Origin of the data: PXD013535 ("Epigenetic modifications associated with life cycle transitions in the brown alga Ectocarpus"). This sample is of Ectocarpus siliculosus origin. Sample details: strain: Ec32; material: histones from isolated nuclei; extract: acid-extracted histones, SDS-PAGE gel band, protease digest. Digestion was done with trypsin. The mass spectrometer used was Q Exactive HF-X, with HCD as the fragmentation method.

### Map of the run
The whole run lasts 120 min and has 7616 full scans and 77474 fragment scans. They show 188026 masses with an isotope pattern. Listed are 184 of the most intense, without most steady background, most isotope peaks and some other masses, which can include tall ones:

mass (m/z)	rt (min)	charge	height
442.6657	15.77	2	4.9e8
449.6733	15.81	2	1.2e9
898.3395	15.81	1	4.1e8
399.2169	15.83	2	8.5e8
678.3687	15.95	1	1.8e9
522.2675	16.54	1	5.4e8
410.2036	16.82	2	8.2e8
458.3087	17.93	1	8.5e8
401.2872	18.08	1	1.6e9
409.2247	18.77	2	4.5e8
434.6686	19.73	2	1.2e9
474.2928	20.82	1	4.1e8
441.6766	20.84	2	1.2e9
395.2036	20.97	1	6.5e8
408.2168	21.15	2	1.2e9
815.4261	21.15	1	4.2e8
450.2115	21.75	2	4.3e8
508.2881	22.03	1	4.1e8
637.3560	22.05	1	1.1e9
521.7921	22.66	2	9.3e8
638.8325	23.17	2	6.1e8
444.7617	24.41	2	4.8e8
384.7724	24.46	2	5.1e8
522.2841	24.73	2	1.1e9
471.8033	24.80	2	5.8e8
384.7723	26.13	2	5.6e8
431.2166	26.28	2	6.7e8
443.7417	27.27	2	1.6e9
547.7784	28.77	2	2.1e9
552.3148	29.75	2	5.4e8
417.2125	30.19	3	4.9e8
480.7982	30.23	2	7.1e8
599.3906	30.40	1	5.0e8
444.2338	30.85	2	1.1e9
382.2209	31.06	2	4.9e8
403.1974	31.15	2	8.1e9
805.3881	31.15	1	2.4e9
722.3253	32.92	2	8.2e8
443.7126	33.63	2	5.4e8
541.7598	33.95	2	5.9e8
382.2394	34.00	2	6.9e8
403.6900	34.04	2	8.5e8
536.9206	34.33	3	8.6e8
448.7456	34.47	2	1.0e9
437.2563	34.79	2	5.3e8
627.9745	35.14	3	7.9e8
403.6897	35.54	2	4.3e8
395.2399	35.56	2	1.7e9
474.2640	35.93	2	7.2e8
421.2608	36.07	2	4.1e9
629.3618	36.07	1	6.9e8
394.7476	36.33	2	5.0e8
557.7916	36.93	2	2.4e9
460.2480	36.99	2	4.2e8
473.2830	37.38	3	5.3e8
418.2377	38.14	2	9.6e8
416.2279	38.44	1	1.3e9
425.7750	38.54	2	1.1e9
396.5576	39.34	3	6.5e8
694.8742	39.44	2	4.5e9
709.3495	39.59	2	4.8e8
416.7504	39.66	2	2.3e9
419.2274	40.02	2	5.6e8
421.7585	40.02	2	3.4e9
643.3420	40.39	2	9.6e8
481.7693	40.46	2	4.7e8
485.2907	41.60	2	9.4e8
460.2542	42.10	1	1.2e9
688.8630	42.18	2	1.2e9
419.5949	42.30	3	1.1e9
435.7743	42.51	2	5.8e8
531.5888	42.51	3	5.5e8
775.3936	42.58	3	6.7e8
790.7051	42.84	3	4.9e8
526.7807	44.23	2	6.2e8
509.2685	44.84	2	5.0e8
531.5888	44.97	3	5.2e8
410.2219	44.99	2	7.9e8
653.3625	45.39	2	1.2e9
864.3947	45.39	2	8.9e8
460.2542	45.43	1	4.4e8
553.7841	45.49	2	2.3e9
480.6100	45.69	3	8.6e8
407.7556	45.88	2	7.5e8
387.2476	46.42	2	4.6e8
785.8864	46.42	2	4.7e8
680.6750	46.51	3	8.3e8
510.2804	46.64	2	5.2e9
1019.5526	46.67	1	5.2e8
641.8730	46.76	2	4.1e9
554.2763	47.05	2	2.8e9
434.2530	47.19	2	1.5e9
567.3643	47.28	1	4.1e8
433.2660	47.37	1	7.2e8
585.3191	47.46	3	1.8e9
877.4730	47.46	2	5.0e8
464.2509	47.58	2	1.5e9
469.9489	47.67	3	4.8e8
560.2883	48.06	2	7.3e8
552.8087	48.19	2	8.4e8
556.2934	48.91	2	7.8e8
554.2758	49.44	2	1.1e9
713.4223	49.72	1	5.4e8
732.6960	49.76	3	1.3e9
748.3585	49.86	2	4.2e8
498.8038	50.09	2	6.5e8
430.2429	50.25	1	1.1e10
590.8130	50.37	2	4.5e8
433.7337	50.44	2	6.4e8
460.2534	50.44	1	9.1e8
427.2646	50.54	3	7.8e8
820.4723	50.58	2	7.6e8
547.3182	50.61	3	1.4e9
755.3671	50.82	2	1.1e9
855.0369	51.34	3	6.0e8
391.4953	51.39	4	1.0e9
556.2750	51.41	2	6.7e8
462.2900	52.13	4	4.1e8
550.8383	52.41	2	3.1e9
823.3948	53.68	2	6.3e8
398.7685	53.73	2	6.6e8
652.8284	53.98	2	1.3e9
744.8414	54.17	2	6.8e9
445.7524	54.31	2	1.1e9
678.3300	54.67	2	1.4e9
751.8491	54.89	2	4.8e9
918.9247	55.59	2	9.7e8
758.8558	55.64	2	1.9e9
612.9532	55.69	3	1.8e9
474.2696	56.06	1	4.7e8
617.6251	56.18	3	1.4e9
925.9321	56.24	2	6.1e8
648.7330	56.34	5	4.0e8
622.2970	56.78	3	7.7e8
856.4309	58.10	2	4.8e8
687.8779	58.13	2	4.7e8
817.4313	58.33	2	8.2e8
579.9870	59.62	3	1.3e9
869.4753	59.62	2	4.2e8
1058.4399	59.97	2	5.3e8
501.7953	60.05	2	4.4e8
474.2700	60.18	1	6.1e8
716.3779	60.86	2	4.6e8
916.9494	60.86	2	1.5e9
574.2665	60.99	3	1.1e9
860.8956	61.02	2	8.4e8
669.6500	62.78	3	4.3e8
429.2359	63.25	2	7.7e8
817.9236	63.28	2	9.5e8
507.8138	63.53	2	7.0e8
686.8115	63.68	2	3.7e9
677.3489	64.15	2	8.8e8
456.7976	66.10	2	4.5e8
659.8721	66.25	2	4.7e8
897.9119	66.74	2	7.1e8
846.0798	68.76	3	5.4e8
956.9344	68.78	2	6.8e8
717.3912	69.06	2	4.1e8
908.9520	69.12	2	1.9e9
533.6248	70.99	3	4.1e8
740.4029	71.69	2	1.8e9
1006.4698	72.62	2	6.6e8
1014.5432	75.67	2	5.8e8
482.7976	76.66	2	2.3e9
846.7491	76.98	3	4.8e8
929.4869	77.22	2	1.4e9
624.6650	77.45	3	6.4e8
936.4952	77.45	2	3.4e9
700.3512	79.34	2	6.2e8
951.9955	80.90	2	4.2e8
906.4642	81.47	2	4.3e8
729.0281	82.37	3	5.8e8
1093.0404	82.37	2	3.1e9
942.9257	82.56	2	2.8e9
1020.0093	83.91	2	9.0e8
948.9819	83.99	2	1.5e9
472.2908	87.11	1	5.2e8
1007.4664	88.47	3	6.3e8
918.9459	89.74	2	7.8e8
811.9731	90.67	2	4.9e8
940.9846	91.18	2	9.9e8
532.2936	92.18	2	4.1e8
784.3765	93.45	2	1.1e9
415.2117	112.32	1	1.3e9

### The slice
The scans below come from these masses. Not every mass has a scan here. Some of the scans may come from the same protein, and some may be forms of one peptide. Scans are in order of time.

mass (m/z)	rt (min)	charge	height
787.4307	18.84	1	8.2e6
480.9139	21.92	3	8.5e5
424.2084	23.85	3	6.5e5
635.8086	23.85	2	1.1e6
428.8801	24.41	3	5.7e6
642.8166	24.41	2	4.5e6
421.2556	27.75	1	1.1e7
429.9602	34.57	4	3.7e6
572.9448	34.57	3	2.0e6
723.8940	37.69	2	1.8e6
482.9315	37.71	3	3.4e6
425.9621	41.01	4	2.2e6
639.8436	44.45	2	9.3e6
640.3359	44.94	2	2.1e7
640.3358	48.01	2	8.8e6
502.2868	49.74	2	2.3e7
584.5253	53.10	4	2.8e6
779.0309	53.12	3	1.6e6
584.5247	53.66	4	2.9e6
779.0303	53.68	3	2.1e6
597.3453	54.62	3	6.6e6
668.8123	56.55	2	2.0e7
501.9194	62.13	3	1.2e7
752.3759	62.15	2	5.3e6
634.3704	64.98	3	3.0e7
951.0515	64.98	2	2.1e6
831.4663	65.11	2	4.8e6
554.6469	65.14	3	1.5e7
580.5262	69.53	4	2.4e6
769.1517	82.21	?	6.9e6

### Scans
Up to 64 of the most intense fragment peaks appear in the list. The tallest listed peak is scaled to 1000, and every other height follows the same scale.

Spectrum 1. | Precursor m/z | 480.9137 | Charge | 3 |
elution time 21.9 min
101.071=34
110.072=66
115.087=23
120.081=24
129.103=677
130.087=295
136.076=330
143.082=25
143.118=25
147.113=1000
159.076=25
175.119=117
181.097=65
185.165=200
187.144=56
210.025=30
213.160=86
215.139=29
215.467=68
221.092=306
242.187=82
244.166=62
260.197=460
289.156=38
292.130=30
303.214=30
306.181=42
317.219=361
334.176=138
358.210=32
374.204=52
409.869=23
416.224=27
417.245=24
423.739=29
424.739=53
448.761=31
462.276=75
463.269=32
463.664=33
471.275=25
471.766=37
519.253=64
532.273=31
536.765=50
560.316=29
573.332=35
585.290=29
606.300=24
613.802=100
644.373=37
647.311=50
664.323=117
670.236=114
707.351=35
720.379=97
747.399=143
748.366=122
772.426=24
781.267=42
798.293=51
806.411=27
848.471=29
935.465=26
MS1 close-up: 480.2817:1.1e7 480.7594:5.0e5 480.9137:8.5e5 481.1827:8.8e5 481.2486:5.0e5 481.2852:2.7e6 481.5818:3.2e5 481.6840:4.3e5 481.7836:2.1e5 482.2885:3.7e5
Top hit: LTGPHEVTC(+57.02)E(+14.02)KR - outside chance
Source protein: Thioredoxin reductase (Esi_0051_0039, D7G3G5), if the peptide is right
Peak annotations: {"175.119": "y1", "303.214": "y2", "606.300": "y4", "707.351": "y5", "806.411": "y6", "935.465": "y7", "536.765": "y8++", "585.290": "y9++", "613.802": "y10++", "664.323": "y11++", "215.139": "b2", "187.144": "a2", "244.166": "a3", "110.072": "immonium H"}

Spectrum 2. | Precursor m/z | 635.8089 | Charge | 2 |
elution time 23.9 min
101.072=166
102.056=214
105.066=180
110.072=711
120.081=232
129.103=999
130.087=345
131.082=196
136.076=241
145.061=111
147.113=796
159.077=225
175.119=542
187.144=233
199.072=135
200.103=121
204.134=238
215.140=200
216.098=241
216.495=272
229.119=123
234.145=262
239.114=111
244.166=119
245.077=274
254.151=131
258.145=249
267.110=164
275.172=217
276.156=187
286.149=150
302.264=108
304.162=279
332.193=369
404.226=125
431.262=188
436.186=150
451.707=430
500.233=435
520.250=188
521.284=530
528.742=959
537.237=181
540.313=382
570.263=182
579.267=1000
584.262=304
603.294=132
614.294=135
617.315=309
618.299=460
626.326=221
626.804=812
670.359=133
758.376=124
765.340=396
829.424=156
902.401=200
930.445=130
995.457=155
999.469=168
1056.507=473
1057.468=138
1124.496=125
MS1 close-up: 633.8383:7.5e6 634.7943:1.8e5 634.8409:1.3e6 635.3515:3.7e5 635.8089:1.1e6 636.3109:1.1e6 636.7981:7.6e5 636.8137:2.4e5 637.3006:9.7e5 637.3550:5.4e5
Top hit: LTGPHEVTC(+57.02)EK - secure
Source protein: Thioredoxin reductase (Esi_0051_0039, D7G3G5)
Peak annotations: {"147.113": "y1", "276.156": "y2", "436.186": "y3", "537.237": "y4", "765.340": "y6", "902.401": "y7", "451.707": "y7++", "999.469": "y8", "500.233": "y8++", "528.742": "y9++", "579.267": "y10++", "215.140": "b2", "995.457": "b9", "1124.496": "b10", "129.103": "y1-H2O", "130.087": "y1-NH3", "258.145": "y2-H2O", "618.299": "y5-H2O", "570.263": "y10-H2O++", "254.151": "b3-H2O", "617.315": "b6-H2O", "187.144": "a2", "244.166": "a3", "626.804": "p-H2O++", "131.082": "internal TG-CO", "159.077": "internal TG", "229.119": "internal EV", "239.114": "internal HE-CO", "267.110": "internal HE", "102.056": "immonium E", "110.072": "immonium H"}

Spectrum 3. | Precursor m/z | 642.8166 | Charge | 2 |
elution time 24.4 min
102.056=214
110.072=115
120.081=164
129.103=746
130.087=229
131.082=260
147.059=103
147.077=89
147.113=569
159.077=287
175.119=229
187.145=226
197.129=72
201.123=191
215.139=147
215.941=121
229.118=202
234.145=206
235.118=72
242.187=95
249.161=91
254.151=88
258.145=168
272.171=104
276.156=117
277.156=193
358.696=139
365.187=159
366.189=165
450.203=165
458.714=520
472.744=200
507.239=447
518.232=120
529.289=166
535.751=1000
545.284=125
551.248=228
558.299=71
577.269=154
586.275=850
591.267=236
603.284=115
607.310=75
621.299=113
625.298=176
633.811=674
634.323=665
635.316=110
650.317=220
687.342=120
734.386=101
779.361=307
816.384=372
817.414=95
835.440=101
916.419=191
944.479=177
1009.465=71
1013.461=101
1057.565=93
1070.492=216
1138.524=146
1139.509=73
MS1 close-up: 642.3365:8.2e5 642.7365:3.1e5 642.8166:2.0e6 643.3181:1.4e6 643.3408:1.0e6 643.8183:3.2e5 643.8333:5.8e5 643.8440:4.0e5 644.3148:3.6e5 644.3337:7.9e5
Relative to scan 2, this peptide measures about 14.02 Da heavier. Shared peaks include scan 2's b2, y1 and y2. Moved by the same mass: scan 2's b10 to 1138.524, y3 to 450.203, y4 to 551.248, y6 to 779.361, y7 to 916.419.
Top hit: LTGPHEVTC(+71.04)EK - probable
Source protein: Thioredoxin reductase (Esi_0051_0039, D7G3G5)
Peak annotations: {"147.113": "y1", "276.156": "y2", "450.203": "y3", "551.248": "y4", "650.317": "y5", "779.361": "y6", "916.419": "y7", "458.714": "y7++", "507.239": "y8++", "1070.492": "y9", "535.751": "y9++", "586.275": "y10++", "215.139": "b2", "635.316": "b6", "734.386": "b7", "835.440": "b8", "1138.524": "b10", "129.103": "y1-H2O", "130.087": "y1-NH3", "258.145": "y2-H2O", "577.269": "y10-H2O++", "197.129": "b2-H2O", "254.151": "b3-H2O", "817.414": "b8-H2O", "187.145": "a2", "633.811": "p-H2O++", "131.082": "internal TG-CO", "159.077": "internal TG", "201.123": "internal VT", "229.118": "internal EV", "235.118": "internal PH", "102.056": "immonium E", "110.072": "immonium H"}

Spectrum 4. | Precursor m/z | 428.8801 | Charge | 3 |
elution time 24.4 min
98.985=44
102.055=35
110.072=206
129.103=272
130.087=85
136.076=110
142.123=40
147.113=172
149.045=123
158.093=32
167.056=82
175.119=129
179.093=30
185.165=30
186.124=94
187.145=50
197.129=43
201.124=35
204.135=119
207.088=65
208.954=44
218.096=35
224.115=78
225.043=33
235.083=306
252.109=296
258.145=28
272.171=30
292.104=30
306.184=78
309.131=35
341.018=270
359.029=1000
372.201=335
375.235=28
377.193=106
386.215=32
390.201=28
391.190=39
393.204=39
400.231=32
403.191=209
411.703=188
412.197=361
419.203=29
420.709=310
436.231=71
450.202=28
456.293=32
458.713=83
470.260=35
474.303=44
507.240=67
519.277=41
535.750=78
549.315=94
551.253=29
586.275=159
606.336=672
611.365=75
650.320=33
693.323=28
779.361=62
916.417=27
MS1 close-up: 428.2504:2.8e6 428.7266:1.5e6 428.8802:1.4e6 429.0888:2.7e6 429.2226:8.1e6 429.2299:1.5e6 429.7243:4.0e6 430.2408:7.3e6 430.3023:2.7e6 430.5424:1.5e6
Relative to scan 2, this peptide measures about 14.02 Da heavier. Shared peaks include scan 2's y1. Moved by the same mass, divided by the ion's charge: scan 2's y3 to 450.202, y4 to 551.253, y6 to 779.361, y7 to 916.417, y7++ to 458.713.
Top hit: LTGPHEVTC(+57.02)E(+14.02)K - favoured
Source protein: Thioredoxin reductase (Esi_0051_0039, D7G3G5), if the peptide is right
Peak annotations: {"147.113": "y1", "450.202": "y3", "551.253": "y4", "650.320": "y5", "779.361": "y6", "916.417": "y7", "458.713": "y7++", "507.240": "y8++", "535.750": "y9++", "586.275": "y10++", "129.103": "y1-H2O", "130.087": "y1-NH3", "197.129": "b2-H2O", "187.145": "a2", "102.055": "immonium E", "110.072": "immonium H"}

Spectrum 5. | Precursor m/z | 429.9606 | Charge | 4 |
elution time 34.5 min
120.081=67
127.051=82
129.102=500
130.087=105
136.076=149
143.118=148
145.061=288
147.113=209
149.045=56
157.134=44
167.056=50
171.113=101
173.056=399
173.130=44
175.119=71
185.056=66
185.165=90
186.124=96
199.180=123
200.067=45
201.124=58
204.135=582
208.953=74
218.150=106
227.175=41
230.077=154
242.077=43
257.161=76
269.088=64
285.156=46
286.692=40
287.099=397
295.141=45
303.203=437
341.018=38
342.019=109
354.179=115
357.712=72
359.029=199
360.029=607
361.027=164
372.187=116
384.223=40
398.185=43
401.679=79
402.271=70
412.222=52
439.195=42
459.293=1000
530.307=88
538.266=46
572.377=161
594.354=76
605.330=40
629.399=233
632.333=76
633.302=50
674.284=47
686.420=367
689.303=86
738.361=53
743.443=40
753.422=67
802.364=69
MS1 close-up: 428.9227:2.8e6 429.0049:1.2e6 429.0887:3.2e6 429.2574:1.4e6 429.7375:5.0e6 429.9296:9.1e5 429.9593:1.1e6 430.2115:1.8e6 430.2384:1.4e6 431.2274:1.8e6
Top hit: LM(+15.99)HYAGLLGAGM(+15.99)HDAK - probable
Source protein: Thioredoxin reductase (Esi_0051_0039, D7G3G5)
Peak annotations: {"147.113": "y1", "218.150": "y2", "674.284": "y6", "401.679": "y8++", "398.185": "b3", "689.303": "b6", "129.102": "y1-H2O", "130.087": "y1-NH3", "201.124": "y2-NH3", "136.076": "immonium Y"}
Probably mixed in: DGGGIGVVGK (2+, m/z 429.74): b2 173.056, y2 204.135, b3 230.077, b4 287.099, y3 303.203, y4 402.271, y5 459.293, y6 572.377, y7 629.399, y8 686.420, y9 743.443

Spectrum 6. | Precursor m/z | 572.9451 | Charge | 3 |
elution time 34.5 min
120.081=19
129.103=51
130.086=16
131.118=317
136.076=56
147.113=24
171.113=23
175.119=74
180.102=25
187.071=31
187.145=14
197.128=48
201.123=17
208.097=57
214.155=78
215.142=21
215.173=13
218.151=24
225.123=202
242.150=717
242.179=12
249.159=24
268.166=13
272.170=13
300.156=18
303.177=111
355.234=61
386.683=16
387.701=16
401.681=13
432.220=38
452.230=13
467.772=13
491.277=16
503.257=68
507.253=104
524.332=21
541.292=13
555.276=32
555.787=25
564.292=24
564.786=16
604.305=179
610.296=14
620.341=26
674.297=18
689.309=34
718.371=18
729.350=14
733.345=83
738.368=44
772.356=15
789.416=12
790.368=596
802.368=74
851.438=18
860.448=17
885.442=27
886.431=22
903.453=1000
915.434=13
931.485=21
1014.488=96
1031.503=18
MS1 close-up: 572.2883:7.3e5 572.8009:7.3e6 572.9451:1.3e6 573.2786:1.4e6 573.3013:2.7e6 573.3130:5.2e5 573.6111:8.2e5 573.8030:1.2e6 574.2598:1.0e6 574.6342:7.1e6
Same neutral mass as scan 5, in a different charge state and at about the same time. Shared peaks include scan 5's b6, y1, y2, y6 and y8++.
Top hit: LM(+15.99)HYAGLLGAGM(+15.99)HDAK - probable
Source protein: Thioredoxin reductase (Esi_0051_0039, D7G3G5)
Peak annotations: {"147.113": "y1", "218.151": "y2", "674.297": "y6", "401.681": "y8++", "915.434": "y9", "802.368": "y15++", "689.309": "b6", "129.103": "y1-H2O", "130.086": "y1-NH3", "201.123": "y2-NH3", "452.230": "y4-H2O", "610.296": "y6-CH4SO", "851.438": "y9-CH4SO", "197.128": "b2-CH4SO", "136.076": "immonium Y"}
Probably mixed in: LTAAAAAAAASEK (2+, m/z 573.31): y8 718.371, y9 789.416, y10 860.448, y11 931.485

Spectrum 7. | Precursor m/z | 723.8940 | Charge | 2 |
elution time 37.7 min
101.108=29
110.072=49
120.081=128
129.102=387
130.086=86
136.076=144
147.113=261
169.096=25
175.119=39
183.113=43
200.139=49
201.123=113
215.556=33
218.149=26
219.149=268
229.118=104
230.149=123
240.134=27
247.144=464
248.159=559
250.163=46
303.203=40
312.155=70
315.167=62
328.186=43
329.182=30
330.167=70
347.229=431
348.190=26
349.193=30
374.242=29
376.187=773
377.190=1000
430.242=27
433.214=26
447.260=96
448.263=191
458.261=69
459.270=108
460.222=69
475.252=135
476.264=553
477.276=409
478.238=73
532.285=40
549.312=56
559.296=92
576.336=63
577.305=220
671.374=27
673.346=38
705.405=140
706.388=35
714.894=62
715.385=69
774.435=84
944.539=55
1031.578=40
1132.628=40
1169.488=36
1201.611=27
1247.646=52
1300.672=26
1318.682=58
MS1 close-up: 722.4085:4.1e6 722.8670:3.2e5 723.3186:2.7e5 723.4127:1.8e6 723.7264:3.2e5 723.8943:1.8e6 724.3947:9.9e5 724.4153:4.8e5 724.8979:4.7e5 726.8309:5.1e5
Top hit: KADTSGIGLETAGVK - probable
Source protein: Thioredoxin reductase (Esi_0051_0039, D7G3G5)
Peak annotations: {"147.113": "y1", "303.203": "y3", "374.242": "y4", "774.435": "y8", "944.539": "y10", "1031.578": "y11", "1132.628": "y12", "1247.646": "y13", "1318.682": "y14", "200.139": "b2", "315.167": "b3", "673.346": "b7", "1201.611": "b13", "1300.672": "b14", "129.102": "y1-H2O", "130.086": "y1-NH3", "458.261": "y5-NH3", "183.113": "b2-NH3", "478.238": "b10-NH3++", "101.108": "a1", "714.894": "p-H2O++", "715.385": "p-NH3++"}

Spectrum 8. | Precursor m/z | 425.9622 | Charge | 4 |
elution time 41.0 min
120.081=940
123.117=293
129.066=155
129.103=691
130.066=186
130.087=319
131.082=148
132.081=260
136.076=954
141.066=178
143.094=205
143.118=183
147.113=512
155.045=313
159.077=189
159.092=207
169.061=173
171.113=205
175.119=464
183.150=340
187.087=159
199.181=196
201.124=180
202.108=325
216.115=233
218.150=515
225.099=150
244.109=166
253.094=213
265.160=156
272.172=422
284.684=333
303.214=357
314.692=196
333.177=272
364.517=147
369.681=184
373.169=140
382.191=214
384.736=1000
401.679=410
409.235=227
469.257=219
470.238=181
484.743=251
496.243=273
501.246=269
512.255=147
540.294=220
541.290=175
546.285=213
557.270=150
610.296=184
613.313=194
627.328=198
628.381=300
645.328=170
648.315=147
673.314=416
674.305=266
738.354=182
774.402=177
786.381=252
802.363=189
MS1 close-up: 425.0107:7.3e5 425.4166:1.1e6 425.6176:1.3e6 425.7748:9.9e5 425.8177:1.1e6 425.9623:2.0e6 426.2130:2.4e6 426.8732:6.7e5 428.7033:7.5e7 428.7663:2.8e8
Compared with scan 5, this peptide measures about 15.99 Da lighter. The peaks in common include that scan's y1, y2 and y8++. Moved by the same mass: scan 5's b3 to 382.191, b6 to 673.314.
Top hit: LMHYAGLLGAGM(+15.99)HDAK - secure
Source protein: Thioredoxin reductase (Esi_0051_0039, D7G3G5)
Peak annotations: {"147.113": "y1", "218.150": "y2", "333.177": "y3", "470.238": "y4", "373.169": "y7++", "401.679": "y8++", "382.191": "b3", "673.314": "b6", "129.103": "y1-H2O", "130.087": "y1-NH3", "201.124": "y2-NH3", "610.296": "y6-CH4SO", "738.354": "y8-CH4SO", "369.681": "y8-CH4SO++", "136.076": "immonium Y"}

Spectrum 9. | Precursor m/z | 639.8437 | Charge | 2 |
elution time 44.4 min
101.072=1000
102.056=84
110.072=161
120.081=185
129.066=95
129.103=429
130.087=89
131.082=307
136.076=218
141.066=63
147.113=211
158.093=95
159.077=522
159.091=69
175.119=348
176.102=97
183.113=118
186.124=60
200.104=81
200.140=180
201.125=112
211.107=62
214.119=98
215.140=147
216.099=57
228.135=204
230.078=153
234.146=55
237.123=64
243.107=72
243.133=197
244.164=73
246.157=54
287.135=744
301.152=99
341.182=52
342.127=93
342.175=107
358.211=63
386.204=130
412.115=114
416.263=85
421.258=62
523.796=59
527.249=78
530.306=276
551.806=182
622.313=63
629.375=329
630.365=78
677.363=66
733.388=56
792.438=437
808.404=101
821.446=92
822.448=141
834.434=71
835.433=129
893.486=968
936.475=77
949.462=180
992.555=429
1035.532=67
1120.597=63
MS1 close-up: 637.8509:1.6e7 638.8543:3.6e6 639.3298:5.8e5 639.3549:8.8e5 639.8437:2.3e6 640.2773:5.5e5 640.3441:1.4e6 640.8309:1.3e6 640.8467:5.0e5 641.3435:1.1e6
Top hit: SAQVTYVNGLAR - secure
Source protein: Thioredoxin reductase (Esi_0051_0039, D7G3G5)
Peak annotations: {"175.119": "y1", "246.157": "y2", "416.263": "y4", "530.306": "y5", "629.375": "y6", "792.438": "y7", "893.486": "y8", "992.555": "y9", "159.077": "b2", "287.135": "b3", "386.204": "b4", "158.093": "y1-NH3", "551.806": "y10-H2O++", "141.066": "b2-H2O", "131.082": "a2", "358.211": "a4", "183.113": "internal VT-H2O", "186.124": "internal VN-CO", "200.104": "internal AQ", "200.140": "internal QV-CO", "201.125": "internal VT", "214.119": "internal VN", "228.135": "internal QV", "101.072": "immonium Q", "136.076": "immonium Y"}

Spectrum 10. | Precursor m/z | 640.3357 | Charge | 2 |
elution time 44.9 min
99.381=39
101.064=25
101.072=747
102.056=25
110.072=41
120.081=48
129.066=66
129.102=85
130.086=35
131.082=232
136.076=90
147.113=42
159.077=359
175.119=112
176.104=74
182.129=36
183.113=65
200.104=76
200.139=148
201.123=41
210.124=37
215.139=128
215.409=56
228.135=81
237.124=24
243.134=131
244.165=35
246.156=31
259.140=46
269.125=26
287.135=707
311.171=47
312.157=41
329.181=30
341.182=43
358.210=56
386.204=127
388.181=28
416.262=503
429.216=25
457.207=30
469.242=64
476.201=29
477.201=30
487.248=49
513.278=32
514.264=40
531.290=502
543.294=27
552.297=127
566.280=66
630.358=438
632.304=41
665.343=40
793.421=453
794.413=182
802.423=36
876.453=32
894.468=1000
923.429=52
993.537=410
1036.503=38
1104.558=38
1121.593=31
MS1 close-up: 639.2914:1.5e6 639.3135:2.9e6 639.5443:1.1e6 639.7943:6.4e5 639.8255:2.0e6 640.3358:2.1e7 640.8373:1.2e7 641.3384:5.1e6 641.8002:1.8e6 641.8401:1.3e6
Compared with scan 9, the neutral mass is about 0.98 Da heavier. The peaks in common include that scan's b2, b3, b4, y1, y2 and y4. Moved by the same mass: that scan's y5 to 531.290, y6 to 630.358, y7 to 793.421, y8 to 894.468, y9 to 993.537.
Top hit: SAQVTYVN(+0.98)GLAR - secure
Source protein: Thioredoxin reductase (Esi_0051_0039, D7G3G5)
Peak annotations: {"175.119": "y1", "246.156": "y2", "416.262": "y4", "531.290": "y5", "630.358": "y6", "793.421": "y7", "894.468": "y8", "993.537": "y9", "1121.593": "y10", "159.077": "b2", "287.135": "b3", "386.204": "b4", "487.248": "b5", "514.264": "y5-NH3", "876.453": "y8-H2O", "552.297": "y10-H2O++", "269.125": "b3-H2O", "469.242": "b5-H2O", "632.304": "b6-H2O", "131.082": "a2", "259.140": "a3", "358.210": "a4", "183.113": "internal VT-H2O", "200.104": "internal AQ", "200.139": "internal QV-CO", "201.123": "internal VT", "228.135": "internal QV", "311.171": "internal QVT-H2O", "329.181": "internal QVT", "101.072": "immonium Q", "136.076": "immonium Y"}

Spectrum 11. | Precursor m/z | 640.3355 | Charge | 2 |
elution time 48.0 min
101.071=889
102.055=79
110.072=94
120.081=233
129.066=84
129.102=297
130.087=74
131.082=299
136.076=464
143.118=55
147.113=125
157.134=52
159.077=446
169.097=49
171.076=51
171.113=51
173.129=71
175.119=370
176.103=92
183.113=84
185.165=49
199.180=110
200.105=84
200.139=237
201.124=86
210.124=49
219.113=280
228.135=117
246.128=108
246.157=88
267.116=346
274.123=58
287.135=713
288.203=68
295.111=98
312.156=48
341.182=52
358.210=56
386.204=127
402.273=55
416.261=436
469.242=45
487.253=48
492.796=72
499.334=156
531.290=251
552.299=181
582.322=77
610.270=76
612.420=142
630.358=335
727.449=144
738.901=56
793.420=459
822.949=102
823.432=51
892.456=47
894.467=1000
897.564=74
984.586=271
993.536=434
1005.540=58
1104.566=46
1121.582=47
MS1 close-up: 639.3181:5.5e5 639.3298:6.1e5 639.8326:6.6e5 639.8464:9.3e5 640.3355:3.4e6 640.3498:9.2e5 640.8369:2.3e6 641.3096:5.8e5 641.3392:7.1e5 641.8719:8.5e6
Same precursor as scan 10, but 3 min later. The peaks in common include that scan's y1, y2, y4, y5, y6, y7, y8 and y9.
Top hit: SAQVTYVN(+0.98)GLAR - secure
Source protein: Thioredoxin reductase (Esi_0051_0039, D7G3G5)
Peak annotations: {"175.119": "y1", "246.157": "y2", "416.261": "y4", "531.290": "y5", "630.358": "y6", "793.420": "y7", "894.467": "y8", "993.536": "y9", "159.077": "b2", "287.135": "b3", "386.204": "b4", "487.253": "b5", "1104.566": "y10-NH3", "552.299": "y10-H2O++", "469.242": "b5-H2O", "131.082": "a2", "358.210": "a4", "143.118": "internal GL-CO", "171.113": "internal GL", "173.129": "internal VT-CO", "183.113": "internal VT-H2O", "200.105": "internal AQ", "200.139": "internal QV-CO", "201.124": "internal VT", "228.135": "internal QV", "101.071": "immonium Q", "136.076": "immonium Y"}

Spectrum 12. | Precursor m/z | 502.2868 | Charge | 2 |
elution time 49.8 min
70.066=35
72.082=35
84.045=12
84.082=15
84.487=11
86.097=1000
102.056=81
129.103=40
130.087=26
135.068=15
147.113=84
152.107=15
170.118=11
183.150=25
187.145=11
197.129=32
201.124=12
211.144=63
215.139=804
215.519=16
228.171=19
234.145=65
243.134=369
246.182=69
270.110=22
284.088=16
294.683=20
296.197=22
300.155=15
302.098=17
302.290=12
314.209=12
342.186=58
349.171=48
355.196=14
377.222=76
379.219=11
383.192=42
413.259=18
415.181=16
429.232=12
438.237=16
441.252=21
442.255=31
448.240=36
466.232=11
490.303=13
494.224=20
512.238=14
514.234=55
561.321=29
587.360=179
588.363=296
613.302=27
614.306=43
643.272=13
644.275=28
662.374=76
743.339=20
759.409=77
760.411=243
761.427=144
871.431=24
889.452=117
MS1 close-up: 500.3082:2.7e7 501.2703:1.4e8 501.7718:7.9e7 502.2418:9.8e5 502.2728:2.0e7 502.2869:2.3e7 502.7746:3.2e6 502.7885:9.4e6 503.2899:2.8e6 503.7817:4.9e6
Top hit: LEVTLVDSK - secure
Source protein: Thioredoxin reductase (Esi_0051_0039, D7G3G5)
Peak annotations: {"147.113": "y1", "234.145": "y2", "349.171": "y3", "448.240": "y4", "561.321": "y5", "662.374": "y6", "243.134": "b2", "129.103": "y1-H2O", "130.087": "y1-NH3", "215.139": "a2", "314.209": "a3", "201.124": "internal VT", "429.232": "internal TLVD", "72.082": "immonium V", "84.045": "immonium E-H2O", "84.082": "immonium K-NH3", "86.097": "immonium L/I", "102.056": "immonium E"}
Probably mixed in: LEGDPLMVK (2+, m/z 501.27): y2 246.182, b3 300.155, y3 377.222, b4 415.181, y4 490.303, b5 512.238, y5 587.360, y7 759.409

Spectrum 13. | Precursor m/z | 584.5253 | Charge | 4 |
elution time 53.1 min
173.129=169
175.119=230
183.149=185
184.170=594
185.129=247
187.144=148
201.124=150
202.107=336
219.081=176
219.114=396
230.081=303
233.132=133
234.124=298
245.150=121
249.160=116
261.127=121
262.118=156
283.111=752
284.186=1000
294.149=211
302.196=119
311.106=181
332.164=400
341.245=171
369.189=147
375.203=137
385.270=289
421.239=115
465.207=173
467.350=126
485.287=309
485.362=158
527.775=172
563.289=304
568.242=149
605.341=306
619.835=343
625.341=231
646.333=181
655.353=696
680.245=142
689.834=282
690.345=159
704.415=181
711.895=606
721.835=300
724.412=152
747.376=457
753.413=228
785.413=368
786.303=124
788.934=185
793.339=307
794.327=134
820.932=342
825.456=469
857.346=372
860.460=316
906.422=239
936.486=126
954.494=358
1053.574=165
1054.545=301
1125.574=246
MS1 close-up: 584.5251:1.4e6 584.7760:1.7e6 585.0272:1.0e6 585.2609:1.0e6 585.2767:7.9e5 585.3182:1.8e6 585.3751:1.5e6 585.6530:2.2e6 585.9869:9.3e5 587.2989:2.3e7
Top hit: VGNPEHDWEAM(+15.99)VETVQNHVK - probable
Source protein: Thioredoxin reductase (Esi_0051_0039, D7G3G5)
Peak annotations: {"625.341": "y5", "724.412": "y6", "825.456": "y7", "954.494": "y8", "1053.574": "y9", "568.242": "b10++", "936.486": "y8-H2O"}
Probably mixed in: IAM(+15.99)LAIAGHLTQQNTR (3+, m/z 585.32): y1 175.119, b2 185.129, b3 332.164, y6 747.376, y7 860.460, y10 1125.574

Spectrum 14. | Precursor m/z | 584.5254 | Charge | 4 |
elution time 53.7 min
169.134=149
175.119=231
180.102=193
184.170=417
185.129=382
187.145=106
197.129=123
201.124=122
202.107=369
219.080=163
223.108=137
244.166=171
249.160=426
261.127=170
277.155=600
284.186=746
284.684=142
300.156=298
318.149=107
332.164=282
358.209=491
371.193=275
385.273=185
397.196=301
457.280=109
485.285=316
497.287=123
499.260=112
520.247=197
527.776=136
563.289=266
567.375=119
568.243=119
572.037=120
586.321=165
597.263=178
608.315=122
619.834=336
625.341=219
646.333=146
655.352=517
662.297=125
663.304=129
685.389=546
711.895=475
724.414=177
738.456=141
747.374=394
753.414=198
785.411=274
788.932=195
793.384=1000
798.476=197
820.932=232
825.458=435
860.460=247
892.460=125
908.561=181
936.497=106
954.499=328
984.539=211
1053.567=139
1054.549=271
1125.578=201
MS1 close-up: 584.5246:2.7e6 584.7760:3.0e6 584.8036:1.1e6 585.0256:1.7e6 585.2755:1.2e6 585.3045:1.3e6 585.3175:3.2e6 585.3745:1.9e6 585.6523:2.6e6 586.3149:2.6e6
Same precursor as scan 13. Shared peaks include scan 13's b10++, y5, y6, y7, y8 and y9.
Top hit: VGNPEHDWEAM(+15.99)VETVQNHVK - probable
Source protein: Thioredoxin reductase (Esi_0051_0039, D7G3G5)
Peak annotations: {"497.287": "y4", "625.341": "y5", "724.414": "y6", "825.458": "y7", "954.499": "y8", "1053.567": "y9", "568.243": "b10++", "608.315": "y5-NH3", "936.497": "y8-H2O"}
Probably mixed in: LADAIVEVPGGK (2+, m/z 584.83): b2 185.129, b3 300.156, y4 358.209, b4 371.193, y5 457.280, y6 586.321, y7 685.389, y8 798.476, y10 984.539

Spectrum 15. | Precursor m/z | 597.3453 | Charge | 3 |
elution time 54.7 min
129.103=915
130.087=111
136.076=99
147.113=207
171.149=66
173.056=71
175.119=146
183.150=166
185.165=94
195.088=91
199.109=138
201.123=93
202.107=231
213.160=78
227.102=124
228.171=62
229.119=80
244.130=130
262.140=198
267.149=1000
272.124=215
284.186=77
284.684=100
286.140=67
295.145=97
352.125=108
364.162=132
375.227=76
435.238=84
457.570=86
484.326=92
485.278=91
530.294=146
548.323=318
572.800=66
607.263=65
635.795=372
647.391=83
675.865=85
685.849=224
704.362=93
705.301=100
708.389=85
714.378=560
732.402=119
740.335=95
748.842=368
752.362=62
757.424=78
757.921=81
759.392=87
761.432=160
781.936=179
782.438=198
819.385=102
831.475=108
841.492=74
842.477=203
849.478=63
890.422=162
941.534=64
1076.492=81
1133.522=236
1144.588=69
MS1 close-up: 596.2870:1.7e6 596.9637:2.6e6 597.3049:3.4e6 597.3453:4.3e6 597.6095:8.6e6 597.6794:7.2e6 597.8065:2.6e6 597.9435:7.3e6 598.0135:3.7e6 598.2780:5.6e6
Top hit: KVVLFDFVKPSPQGTK - secure
Source protein: Thioredoxin reductase (Esi_0051_0039, D7G3G5)
Peak annotations: {"147.113": "y1", "530.294": "y5", "714.378": "y7", "842.477": "y8", "941.534": "y9", "675.865": "y12++", "732.402": "y13++", "781.936": "y14++", "831.475": "y15++", "228.171": "b2", "849.478": "b7", "129.103": "y1-H2O", "130.087": "y1-NH3", "782.438": "y14++ iso1"}
Probably mixed in: LDGM(+15.99)NVLM(+15.99)IR (2+, m/z 597.30): y1 175.119, b2 229.119, b3 286.140, y3 435.238, y4 548.323, y5 647.391, y6 761.432

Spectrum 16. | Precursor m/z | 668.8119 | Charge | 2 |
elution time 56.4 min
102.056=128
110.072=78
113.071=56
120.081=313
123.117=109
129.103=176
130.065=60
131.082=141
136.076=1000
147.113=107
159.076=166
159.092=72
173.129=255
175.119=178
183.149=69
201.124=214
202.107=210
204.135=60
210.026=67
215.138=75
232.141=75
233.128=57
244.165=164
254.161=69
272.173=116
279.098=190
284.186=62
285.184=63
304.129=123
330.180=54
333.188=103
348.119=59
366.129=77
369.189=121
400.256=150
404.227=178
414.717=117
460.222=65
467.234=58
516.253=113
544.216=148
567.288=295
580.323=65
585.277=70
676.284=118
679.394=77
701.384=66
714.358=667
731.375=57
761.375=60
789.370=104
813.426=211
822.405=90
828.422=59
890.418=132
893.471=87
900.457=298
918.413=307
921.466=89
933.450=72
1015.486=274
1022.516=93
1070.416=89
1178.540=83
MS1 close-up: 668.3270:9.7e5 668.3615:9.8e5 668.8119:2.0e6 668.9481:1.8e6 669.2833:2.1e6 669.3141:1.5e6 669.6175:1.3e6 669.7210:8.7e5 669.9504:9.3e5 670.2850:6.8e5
Top hit: GTYDSVFYATGR - secure
Source protein: Thioredoxin reductase (Esi_0051_0039, D7G3G5)
Peak annotations: {"175.119": "y1", "232.141": "y2", "333.188": "y3", "404.227": "y4", "567.288": "y5", "714.358": "y6", "813.426": "y7", "900.457": "y8", "1015.486": "y9", "1178.540": "y10", "159.076": "b2", "304.129": "b3-H2O", "131.082": "a2", "279.098": "internal YD", "348.119": "internal YDS-H2O", "366.129": "internal YDS", "120.081": "immonium F", "136.076": "immonium Y"}

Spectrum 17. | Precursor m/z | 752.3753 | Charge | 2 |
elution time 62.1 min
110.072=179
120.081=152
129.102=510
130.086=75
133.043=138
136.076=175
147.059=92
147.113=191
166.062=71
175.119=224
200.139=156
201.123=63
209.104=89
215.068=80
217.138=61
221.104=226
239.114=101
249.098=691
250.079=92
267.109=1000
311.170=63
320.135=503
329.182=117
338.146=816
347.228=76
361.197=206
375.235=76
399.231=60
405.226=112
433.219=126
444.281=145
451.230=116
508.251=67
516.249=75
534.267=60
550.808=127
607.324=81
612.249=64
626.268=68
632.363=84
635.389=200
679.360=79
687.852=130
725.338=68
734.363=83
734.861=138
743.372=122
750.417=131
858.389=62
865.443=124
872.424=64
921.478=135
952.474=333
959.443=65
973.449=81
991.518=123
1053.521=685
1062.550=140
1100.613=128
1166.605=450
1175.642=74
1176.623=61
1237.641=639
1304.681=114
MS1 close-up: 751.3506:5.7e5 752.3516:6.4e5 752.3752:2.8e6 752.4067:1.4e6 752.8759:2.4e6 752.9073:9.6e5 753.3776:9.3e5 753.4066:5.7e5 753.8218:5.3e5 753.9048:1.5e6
Top hit: EHALTSDDLFSLR - secure
Source protein: Thioredoxin reductase (Esi_0051_0039, D7G3G5)
Peak annotations: {"175.119": "y1", "375.235": "y3", "635.389": "y5", "750.417": "y6", "865.443": "y7", "952.474": "y8", "1053.521": "y9", "1166.605": "y10", "1237.641": "y11", "687.852": "y12++", "267.109": "b2", "338.146": "b3", "451.230": "b4", "249.098": "b2-H2O", "320.135": "b3-H2O", "534.267": "b5-H2O", "239.114": "a2", "743.372": "p-H2O++", "201.123": "internal SL", "209.104": "internal HA", "110.072": "immonium H", "120.081": "immonium F"}
Probably mixed in: AKELADMIGEVSIK (2+, m/z 752.41): y1 147.113, b2 200.139, b3 329.182, y3 347.228, y6 632.363, y9 991.518, y10 1062.550, y11 1175.642, y12 1304.681

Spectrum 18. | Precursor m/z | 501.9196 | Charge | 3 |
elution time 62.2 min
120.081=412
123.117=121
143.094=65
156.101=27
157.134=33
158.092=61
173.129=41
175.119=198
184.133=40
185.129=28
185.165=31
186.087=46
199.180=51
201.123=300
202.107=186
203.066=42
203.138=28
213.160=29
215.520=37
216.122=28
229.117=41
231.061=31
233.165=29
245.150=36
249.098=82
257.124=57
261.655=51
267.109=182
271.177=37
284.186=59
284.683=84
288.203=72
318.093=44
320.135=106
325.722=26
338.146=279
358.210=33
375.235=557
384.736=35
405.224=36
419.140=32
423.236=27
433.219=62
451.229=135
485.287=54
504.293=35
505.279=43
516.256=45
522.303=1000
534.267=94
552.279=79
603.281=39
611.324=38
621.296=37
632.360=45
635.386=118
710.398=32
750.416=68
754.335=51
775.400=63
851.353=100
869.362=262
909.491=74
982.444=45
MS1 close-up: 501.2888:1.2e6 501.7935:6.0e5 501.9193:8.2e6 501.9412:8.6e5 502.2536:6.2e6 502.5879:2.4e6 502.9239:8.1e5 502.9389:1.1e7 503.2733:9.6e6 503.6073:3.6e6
Same neutral mass as scan 17, at another charge and at about the same time. Shared peaks include scan 17's b2, b3, b4, y1, y3, y5 and y6.
Top hit: EHALTSDDLFSLR - secure
Source protein: Thioredoxin reductase (Esi_0051_0039, D7G3G5)
Peak annotations: {"175.119": "y1", "288.203": "y2", "375.235": "y3", "522.303": "y4", "261.655": "y4++", "635.386": "y5", "750.416": "y6", "433.219": "y7++", "267.109": "b2", "338.146": "b3", "451.229": "b4", "552.279": "b5", "754.335": "b7", "869.362": "b8", "982.444": "b9", "158.092": "y1-NH3", "271.177": "y2-NH3", "358.210": "y3-NH3", "504.293": "y4-H2O", "505.279": "y4-NH3", "249.098": "b2-H2O", "320.135": "b3-H2O", "534.267": "b5-H2O", "621.296": "b6-H2O", "851.353": "b8-H2O", "423.236": "a4", "157.134": "internal AL-CO", "173.129": "internal SL-CO", "185.129": "internal AL", "201.123": "internal SL", "203.066": "internal SD", "229.117": "internal DL", "231.061": "internal DD", "318.093": "internal SDD", "419.140": "internal TSDD", "120.081": "immonium F"}

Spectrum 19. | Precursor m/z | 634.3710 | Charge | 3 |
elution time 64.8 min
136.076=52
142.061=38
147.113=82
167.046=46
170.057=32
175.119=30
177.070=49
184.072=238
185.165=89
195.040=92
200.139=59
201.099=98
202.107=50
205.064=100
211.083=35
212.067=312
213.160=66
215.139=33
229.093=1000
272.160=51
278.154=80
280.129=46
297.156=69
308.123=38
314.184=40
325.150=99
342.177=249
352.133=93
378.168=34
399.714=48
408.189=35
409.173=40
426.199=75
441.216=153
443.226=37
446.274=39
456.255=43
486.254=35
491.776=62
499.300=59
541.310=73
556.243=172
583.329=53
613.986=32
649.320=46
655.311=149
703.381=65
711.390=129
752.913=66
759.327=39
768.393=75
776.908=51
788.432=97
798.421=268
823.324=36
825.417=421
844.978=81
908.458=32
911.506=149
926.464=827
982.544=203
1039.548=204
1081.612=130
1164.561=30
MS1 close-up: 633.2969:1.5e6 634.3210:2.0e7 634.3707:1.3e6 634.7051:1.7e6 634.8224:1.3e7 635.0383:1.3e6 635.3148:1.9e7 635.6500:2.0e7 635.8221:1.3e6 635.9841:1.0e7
Top hit: VIIAVGGRPVIPDDVPGAR - probable
Source protein: Thioredoxin reductase (Esi_0051_0039, D7G3G5)
Peak annotations: {"175.119": "y1", "499.300": "y5", "703.381": "y14++", "752.913": "y15++", "788.432": "y16++", "844.978": "y17++", "213.160": "b2", "185.165": "a2"}
Probably mixed in: NNITGLVDYMK (2+, m/z 634.32): y1 147.113, b2 229.093, y2 278.154, b3 342.177, y3 441.216, b4 443.226, y4 556.243, y5 655.311, y6 768.393, y7 825.417, y8 926.464, y9 1039.548

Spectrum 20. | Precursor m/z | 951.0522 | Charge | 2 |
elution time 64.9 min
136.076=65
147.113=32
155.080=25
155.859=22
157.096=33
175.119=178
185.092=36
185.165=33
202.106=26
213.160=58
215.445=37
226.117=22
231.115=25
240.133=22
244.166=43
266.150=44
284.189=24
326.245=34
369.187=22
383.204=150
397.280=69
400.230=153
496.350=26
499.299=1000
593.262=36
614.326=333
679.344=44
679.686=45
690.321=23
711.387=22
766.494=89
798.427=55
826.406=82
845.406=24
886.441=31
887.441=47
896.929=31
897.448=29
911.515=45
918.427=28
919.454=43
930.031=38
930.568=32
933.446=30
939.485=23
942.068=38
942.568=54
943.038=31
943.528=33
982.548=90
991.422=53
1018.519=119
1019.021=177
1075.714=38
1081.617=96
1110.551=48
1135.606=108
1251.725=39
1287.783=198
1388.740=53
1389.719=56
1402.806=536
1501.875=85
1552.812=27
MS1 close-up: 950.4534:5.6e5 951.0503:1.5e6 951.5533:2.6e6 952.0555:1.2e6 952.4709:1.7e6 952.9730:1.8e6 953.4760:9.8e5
The same neutral mass as scan 19, at another charge and at about the same time. Recurring here: scan 19's b2, y1 and y5.
Top hit: VIIAVGGRPVIPDDVPGAR - secure
Source protein: Thioredoxin reductase (Esi_0051_0039, D7G3G5)
Peak annotations: {"175.119": "y1", "400.230": "y4", "499.299": "y5", "614.326": "y6", "826.406": "y8", "939.485": "y9", "1135.606": "y11", "213.160": "b2", "326.245": "b3", "397.280": "b4", "496.350": "b5", "766.494": "b8", "1287.783": "b13", "1402.806": "b14", "1501.875": "b15", "383.204": "y4-NH3", "1388.740": "y14-NH3", "185.165": "a2", "155.080": "internal PG", "157.096": "internal VG", "226.117": "internal PGA"}

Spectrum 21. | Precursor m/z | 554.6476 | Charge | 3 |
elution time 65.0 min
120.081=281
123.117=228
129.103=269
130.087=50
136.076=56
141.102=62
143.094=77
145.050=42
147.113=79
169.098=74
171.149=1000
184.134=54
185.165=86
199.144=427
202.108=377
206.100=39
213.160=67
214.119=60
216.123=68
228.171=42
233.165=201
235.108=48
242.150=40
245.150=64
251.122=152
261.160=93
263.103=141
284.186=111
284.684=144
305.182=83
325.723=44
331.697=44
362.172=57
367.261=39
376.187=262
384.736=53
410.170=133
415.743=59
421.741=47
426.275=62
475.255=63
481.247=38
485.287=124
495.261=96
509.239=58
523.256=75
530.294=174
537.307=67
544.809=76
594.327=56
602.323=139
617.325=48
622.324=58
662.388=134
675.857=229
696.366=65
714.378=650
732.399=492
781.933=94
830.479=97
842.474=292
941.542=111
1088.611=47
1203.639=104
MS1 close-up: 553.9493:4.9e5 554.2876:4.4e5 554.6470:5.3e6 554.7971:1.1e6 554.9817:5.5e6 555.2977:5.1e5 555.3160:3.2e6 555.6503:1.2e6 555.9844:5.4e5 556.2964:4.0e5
Against scan 15, the neutral mass is about 128.09 Da lighter. The peaks in common include scan 15's y1, y5, y7, y8, y9, y12++, y13++ and y14++.
Top hit: VVLFDFVKPSPQGTK - secure
Source protein: Thioredoxin reductase (Esi_0051_0039, D7G3G5)
Peak annotations: {"147.113": "y1", "305.182": "y3", "530.294": "y5", "617.325": "y6", "714.378": "y7", "842.474": "y8", "421.741": "y8++", "941.542": "y9", "1088.611": "y10", "544.809": "y10++", "1203.639": "y11", "602.323": "y11++", "675.857": "y12++", "732.399": "y13++", "781.933": "y14++", "199.144": "b2", "129.103": "y1-H2O", "130.087": "y1-NH3", "696.366": "y7-H2O", "171.149": "a2", "185.165": "internal VL-CO", "213.160": "internal VL", "228.171": "internal VK", "233.165": "internal LF-CO", "235.108": "internal FD-CO", "261.160": "internal LF", "263.103": "internal FD", "362.172": "internal DFV", "376.187": "internal LFD", "410.170": "internal FDF", "475.255": "internal VLFD", "509.239": "internal FDFV", "523.256": "internal LFDF", "120.081": "immonium F"}

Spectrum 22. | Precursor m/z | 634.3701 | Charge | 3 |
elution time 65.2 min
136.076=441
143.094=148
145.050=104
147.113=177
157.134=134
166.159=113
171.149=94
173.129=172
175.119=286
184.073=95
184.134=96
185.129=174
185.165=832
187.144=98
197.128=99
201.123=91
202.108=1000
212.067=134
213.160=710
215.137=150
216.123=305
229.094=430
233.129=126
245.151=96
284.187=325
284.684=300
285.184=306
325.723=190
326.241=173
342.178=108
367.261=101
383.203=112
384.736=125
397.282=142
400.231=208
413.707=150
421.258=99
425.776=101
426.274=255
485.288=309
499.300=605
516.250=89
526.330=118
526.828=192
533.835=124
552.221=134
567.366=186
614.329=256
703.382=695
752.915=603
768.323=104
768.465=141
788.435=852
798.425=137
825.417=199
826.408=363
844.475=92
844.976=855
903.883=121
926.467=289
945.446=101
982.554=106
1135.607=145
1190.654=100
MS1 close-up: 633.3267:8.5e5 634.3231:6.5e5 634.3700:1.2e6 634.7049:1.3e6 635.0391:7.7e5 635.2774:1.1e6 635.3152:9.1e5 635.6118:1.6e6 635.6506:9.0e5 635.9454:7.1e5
Same neutral mass as scan 20, in a different charge state and at about the same time. Shared peaks include that scan's b3, b4, y1, y4, y5, y6, y8 and y11.
Top hit: VIIAVGGRPVIPDDVPGAR - secure
Source protein: Thioredoxin reductase (Esi_0051_0039, D7G3G5)
Peak annotations: {"175.119": "y1", "400.231": "y4", "499.300": "y5", "614.329": "y6", "826.408": "y8", "413.707": "y8++", "1135.607": "y11", "703.382": "y14++", "752.915": "y15++", "788.435": "y16++", "844.976": "y17++", "213.160": "b2", "326.241": "b3", "397.282": "b4", "383.203": "y4-NH3", "185.165": "a2", "157.134": "internal IA-CO", "185.129": "internal IA", "197.128": "internal PV"}

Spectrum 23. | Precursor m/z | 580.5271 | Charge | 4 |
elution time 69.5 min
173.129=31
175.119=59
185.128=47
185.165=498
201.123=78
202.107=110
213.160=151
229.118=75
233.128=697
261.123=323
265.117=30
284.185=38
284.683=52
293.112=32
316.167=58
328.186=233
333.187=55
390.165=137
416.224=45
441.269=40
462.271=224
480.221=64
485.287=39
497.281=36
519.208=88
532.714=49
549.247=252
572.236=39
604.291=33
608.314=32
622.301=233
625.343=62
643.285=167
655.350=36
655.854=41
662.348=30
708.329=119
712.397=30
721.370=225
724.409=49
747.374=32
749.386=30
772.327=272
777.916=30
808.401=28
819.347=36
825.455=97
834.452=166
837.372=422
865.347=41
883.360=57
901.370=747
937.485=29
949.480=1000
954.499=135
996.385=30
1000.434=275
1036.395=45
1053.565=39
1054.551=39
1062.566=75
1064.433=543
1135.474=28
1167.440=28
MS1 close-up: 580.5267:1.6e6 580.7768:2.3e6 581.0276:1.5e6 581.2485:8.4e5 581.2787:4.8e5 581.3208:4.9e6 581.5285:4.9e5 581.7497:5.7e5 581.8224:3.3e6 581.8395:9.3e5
Relative to scan 13, this peptide measures about 15.99 Da lighter. Shared peaks include that scan's y5, y6, y7, y8 and y9.
Top hit: VGNPEHDWEAMVETVQNHVK - probable
Source protein: Thioredoxin reductase (Esi_0051_0039, D7G3G5)
Peak annotations: {"497.281": "y4", "625.343": "y5", "724.409": "y6", "825.455": "y7", "954.499": "y8", "1053.565": "y9", "1064.433": "b9", "1135.474": "b10", "608.314": "y5-NH3"}
Probably mixed in: VIDLVC(+57.02)PFAK (2+, m/z 581.32): b2 213.160, b3 328.186, b4 441.269, y4 462.271, y5 622.301, y6 721.370, y7 834.452, y8 949.480, y9 1062.566

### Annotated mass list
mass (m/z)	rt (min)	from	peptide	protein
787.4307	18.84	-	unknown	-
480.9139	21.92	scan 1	LTGPHEVTC(+57.02)E(+14.02)KR (only a guess)	Thioredoxin reductase (D7G3G5), if the peptide is right
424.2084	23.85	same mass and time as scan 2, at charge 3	LTGPHEVTC(+57.02)EK	Thioredoxin reductase (D7G3G5)
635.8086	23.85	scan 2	LTGPHEVTC(+57.02)EK	Thioredoxin reductase (D7G3G5)
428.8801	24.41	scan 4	LTGPHEVTC(+57.02)E(+14.02)K (uncertain)	Thioredoxin reductase (D7G3G5), if the peptide is right
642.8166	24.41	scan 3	LTGPHEVTC(+71.04)EK	Thioredoxin reductase (D7G3G5)
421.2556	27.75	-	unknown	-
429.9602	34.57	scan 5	LM(+15.99)HYAGLLGAGM(+15.99)HDAK	Thioredoxin reductase (D7G3G5)
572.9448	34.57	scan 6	LM(+15.99)HYAGLLGAGM(+15.99)HDAK	Thioredoxin reductase (D7G3G5)
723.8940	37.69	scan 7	KADTSGIGLETAGVK	Thioredoxin reductase (D7G3G5)
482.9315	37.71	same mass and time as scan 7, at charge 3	KADTSGIGLETAGVK	Thioredoxin reductase (D7G3G5)
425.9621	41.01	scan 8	LMHYAGLLGAGM(+15.99)HDAK	Thioredoxin reductase (D7G3G5)
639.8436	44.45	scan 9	SAQVTYVNGLAR	Thioredoxin reductase (D7G3G5)
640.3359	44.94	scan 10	SAQVTYVN(+0.98)GLAR	Thioredoxin reductase (D7G3G5)
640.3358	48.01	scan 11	SAQVTYVN(+0.98)GLAR	Thioredoxin reductase (D7G3G5)
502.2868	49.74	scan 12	LEVTLVDSK	Thioredoxin reductase (D7G3G5)
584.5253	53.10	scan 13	VGNPEHDWEAM(+15.99)VETVQNHVK	Thioredoxin reductase (D7G3G5)
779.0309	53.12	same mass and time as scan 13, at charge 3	VGNPEHDWEAM(+15.99)VETVQNHVK	Thioredoxin reductase (D7G3G5)
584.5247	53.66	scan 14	VGNPEHDWEAM(+15.99)VETVQNHVK	Thioredoxin reductase (D7G3G5)
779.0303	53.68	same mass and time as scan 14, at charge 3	VGNPEHDWEAM(+15.99)VETVQNHVK	Thioredoxin reductase (D7G3G5)
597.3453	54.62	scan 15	KVVLFDFVKPSPQGTK	Thioredoxin reductase (D7G3G5)
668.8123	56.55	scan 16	GTYDSVFYATGR	Thioredoxin reductase (D7G3G5)
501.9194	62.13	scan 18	EHALTSDDLFSLR	Thioredoxin reductase (D7G3G5)
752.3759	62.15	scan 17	EHALTSDDLFSLR	Thioredoxin reductase (D7G3G5)
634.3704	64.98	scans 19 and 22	VIIAVGGRPVIPDDVPGAR	Thioredoxin reductase (D7G3G5)
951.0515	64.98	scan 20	VIIAVGGRPVIPDDVPGAR	Thioredoxin reductase (D7G3G5)
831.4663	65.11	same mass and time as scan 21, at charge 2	VVLFDFVKPSPQGTK	Thioredoxin reductase (D7G3G5)
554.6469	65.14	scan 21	VVLFDFVKPSPQGTK	Thioredoxin reductase (D7G3G5)
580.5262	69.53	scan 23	VGNPEHDWEAMVETVQNHVK	Thioredoxin reductase (D7G3G5)
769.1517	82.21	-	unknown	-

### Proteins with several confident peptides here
- Scans 2, 3, 5, 6, 7, 8, 9, 10, 11, 12, 13, 14, 15, 16, 17, 18, 19, 20, 21, 22 and 23: 11 peptides of Thioredoxin reductase (Esi_0051_0039, D7G3G5). These scans cover residues 37-52, 69-84, 90-109, 121-143, 155-186, 263-271 and 279-305 of its 520 residues. Scans 1 and 4 may belong here too.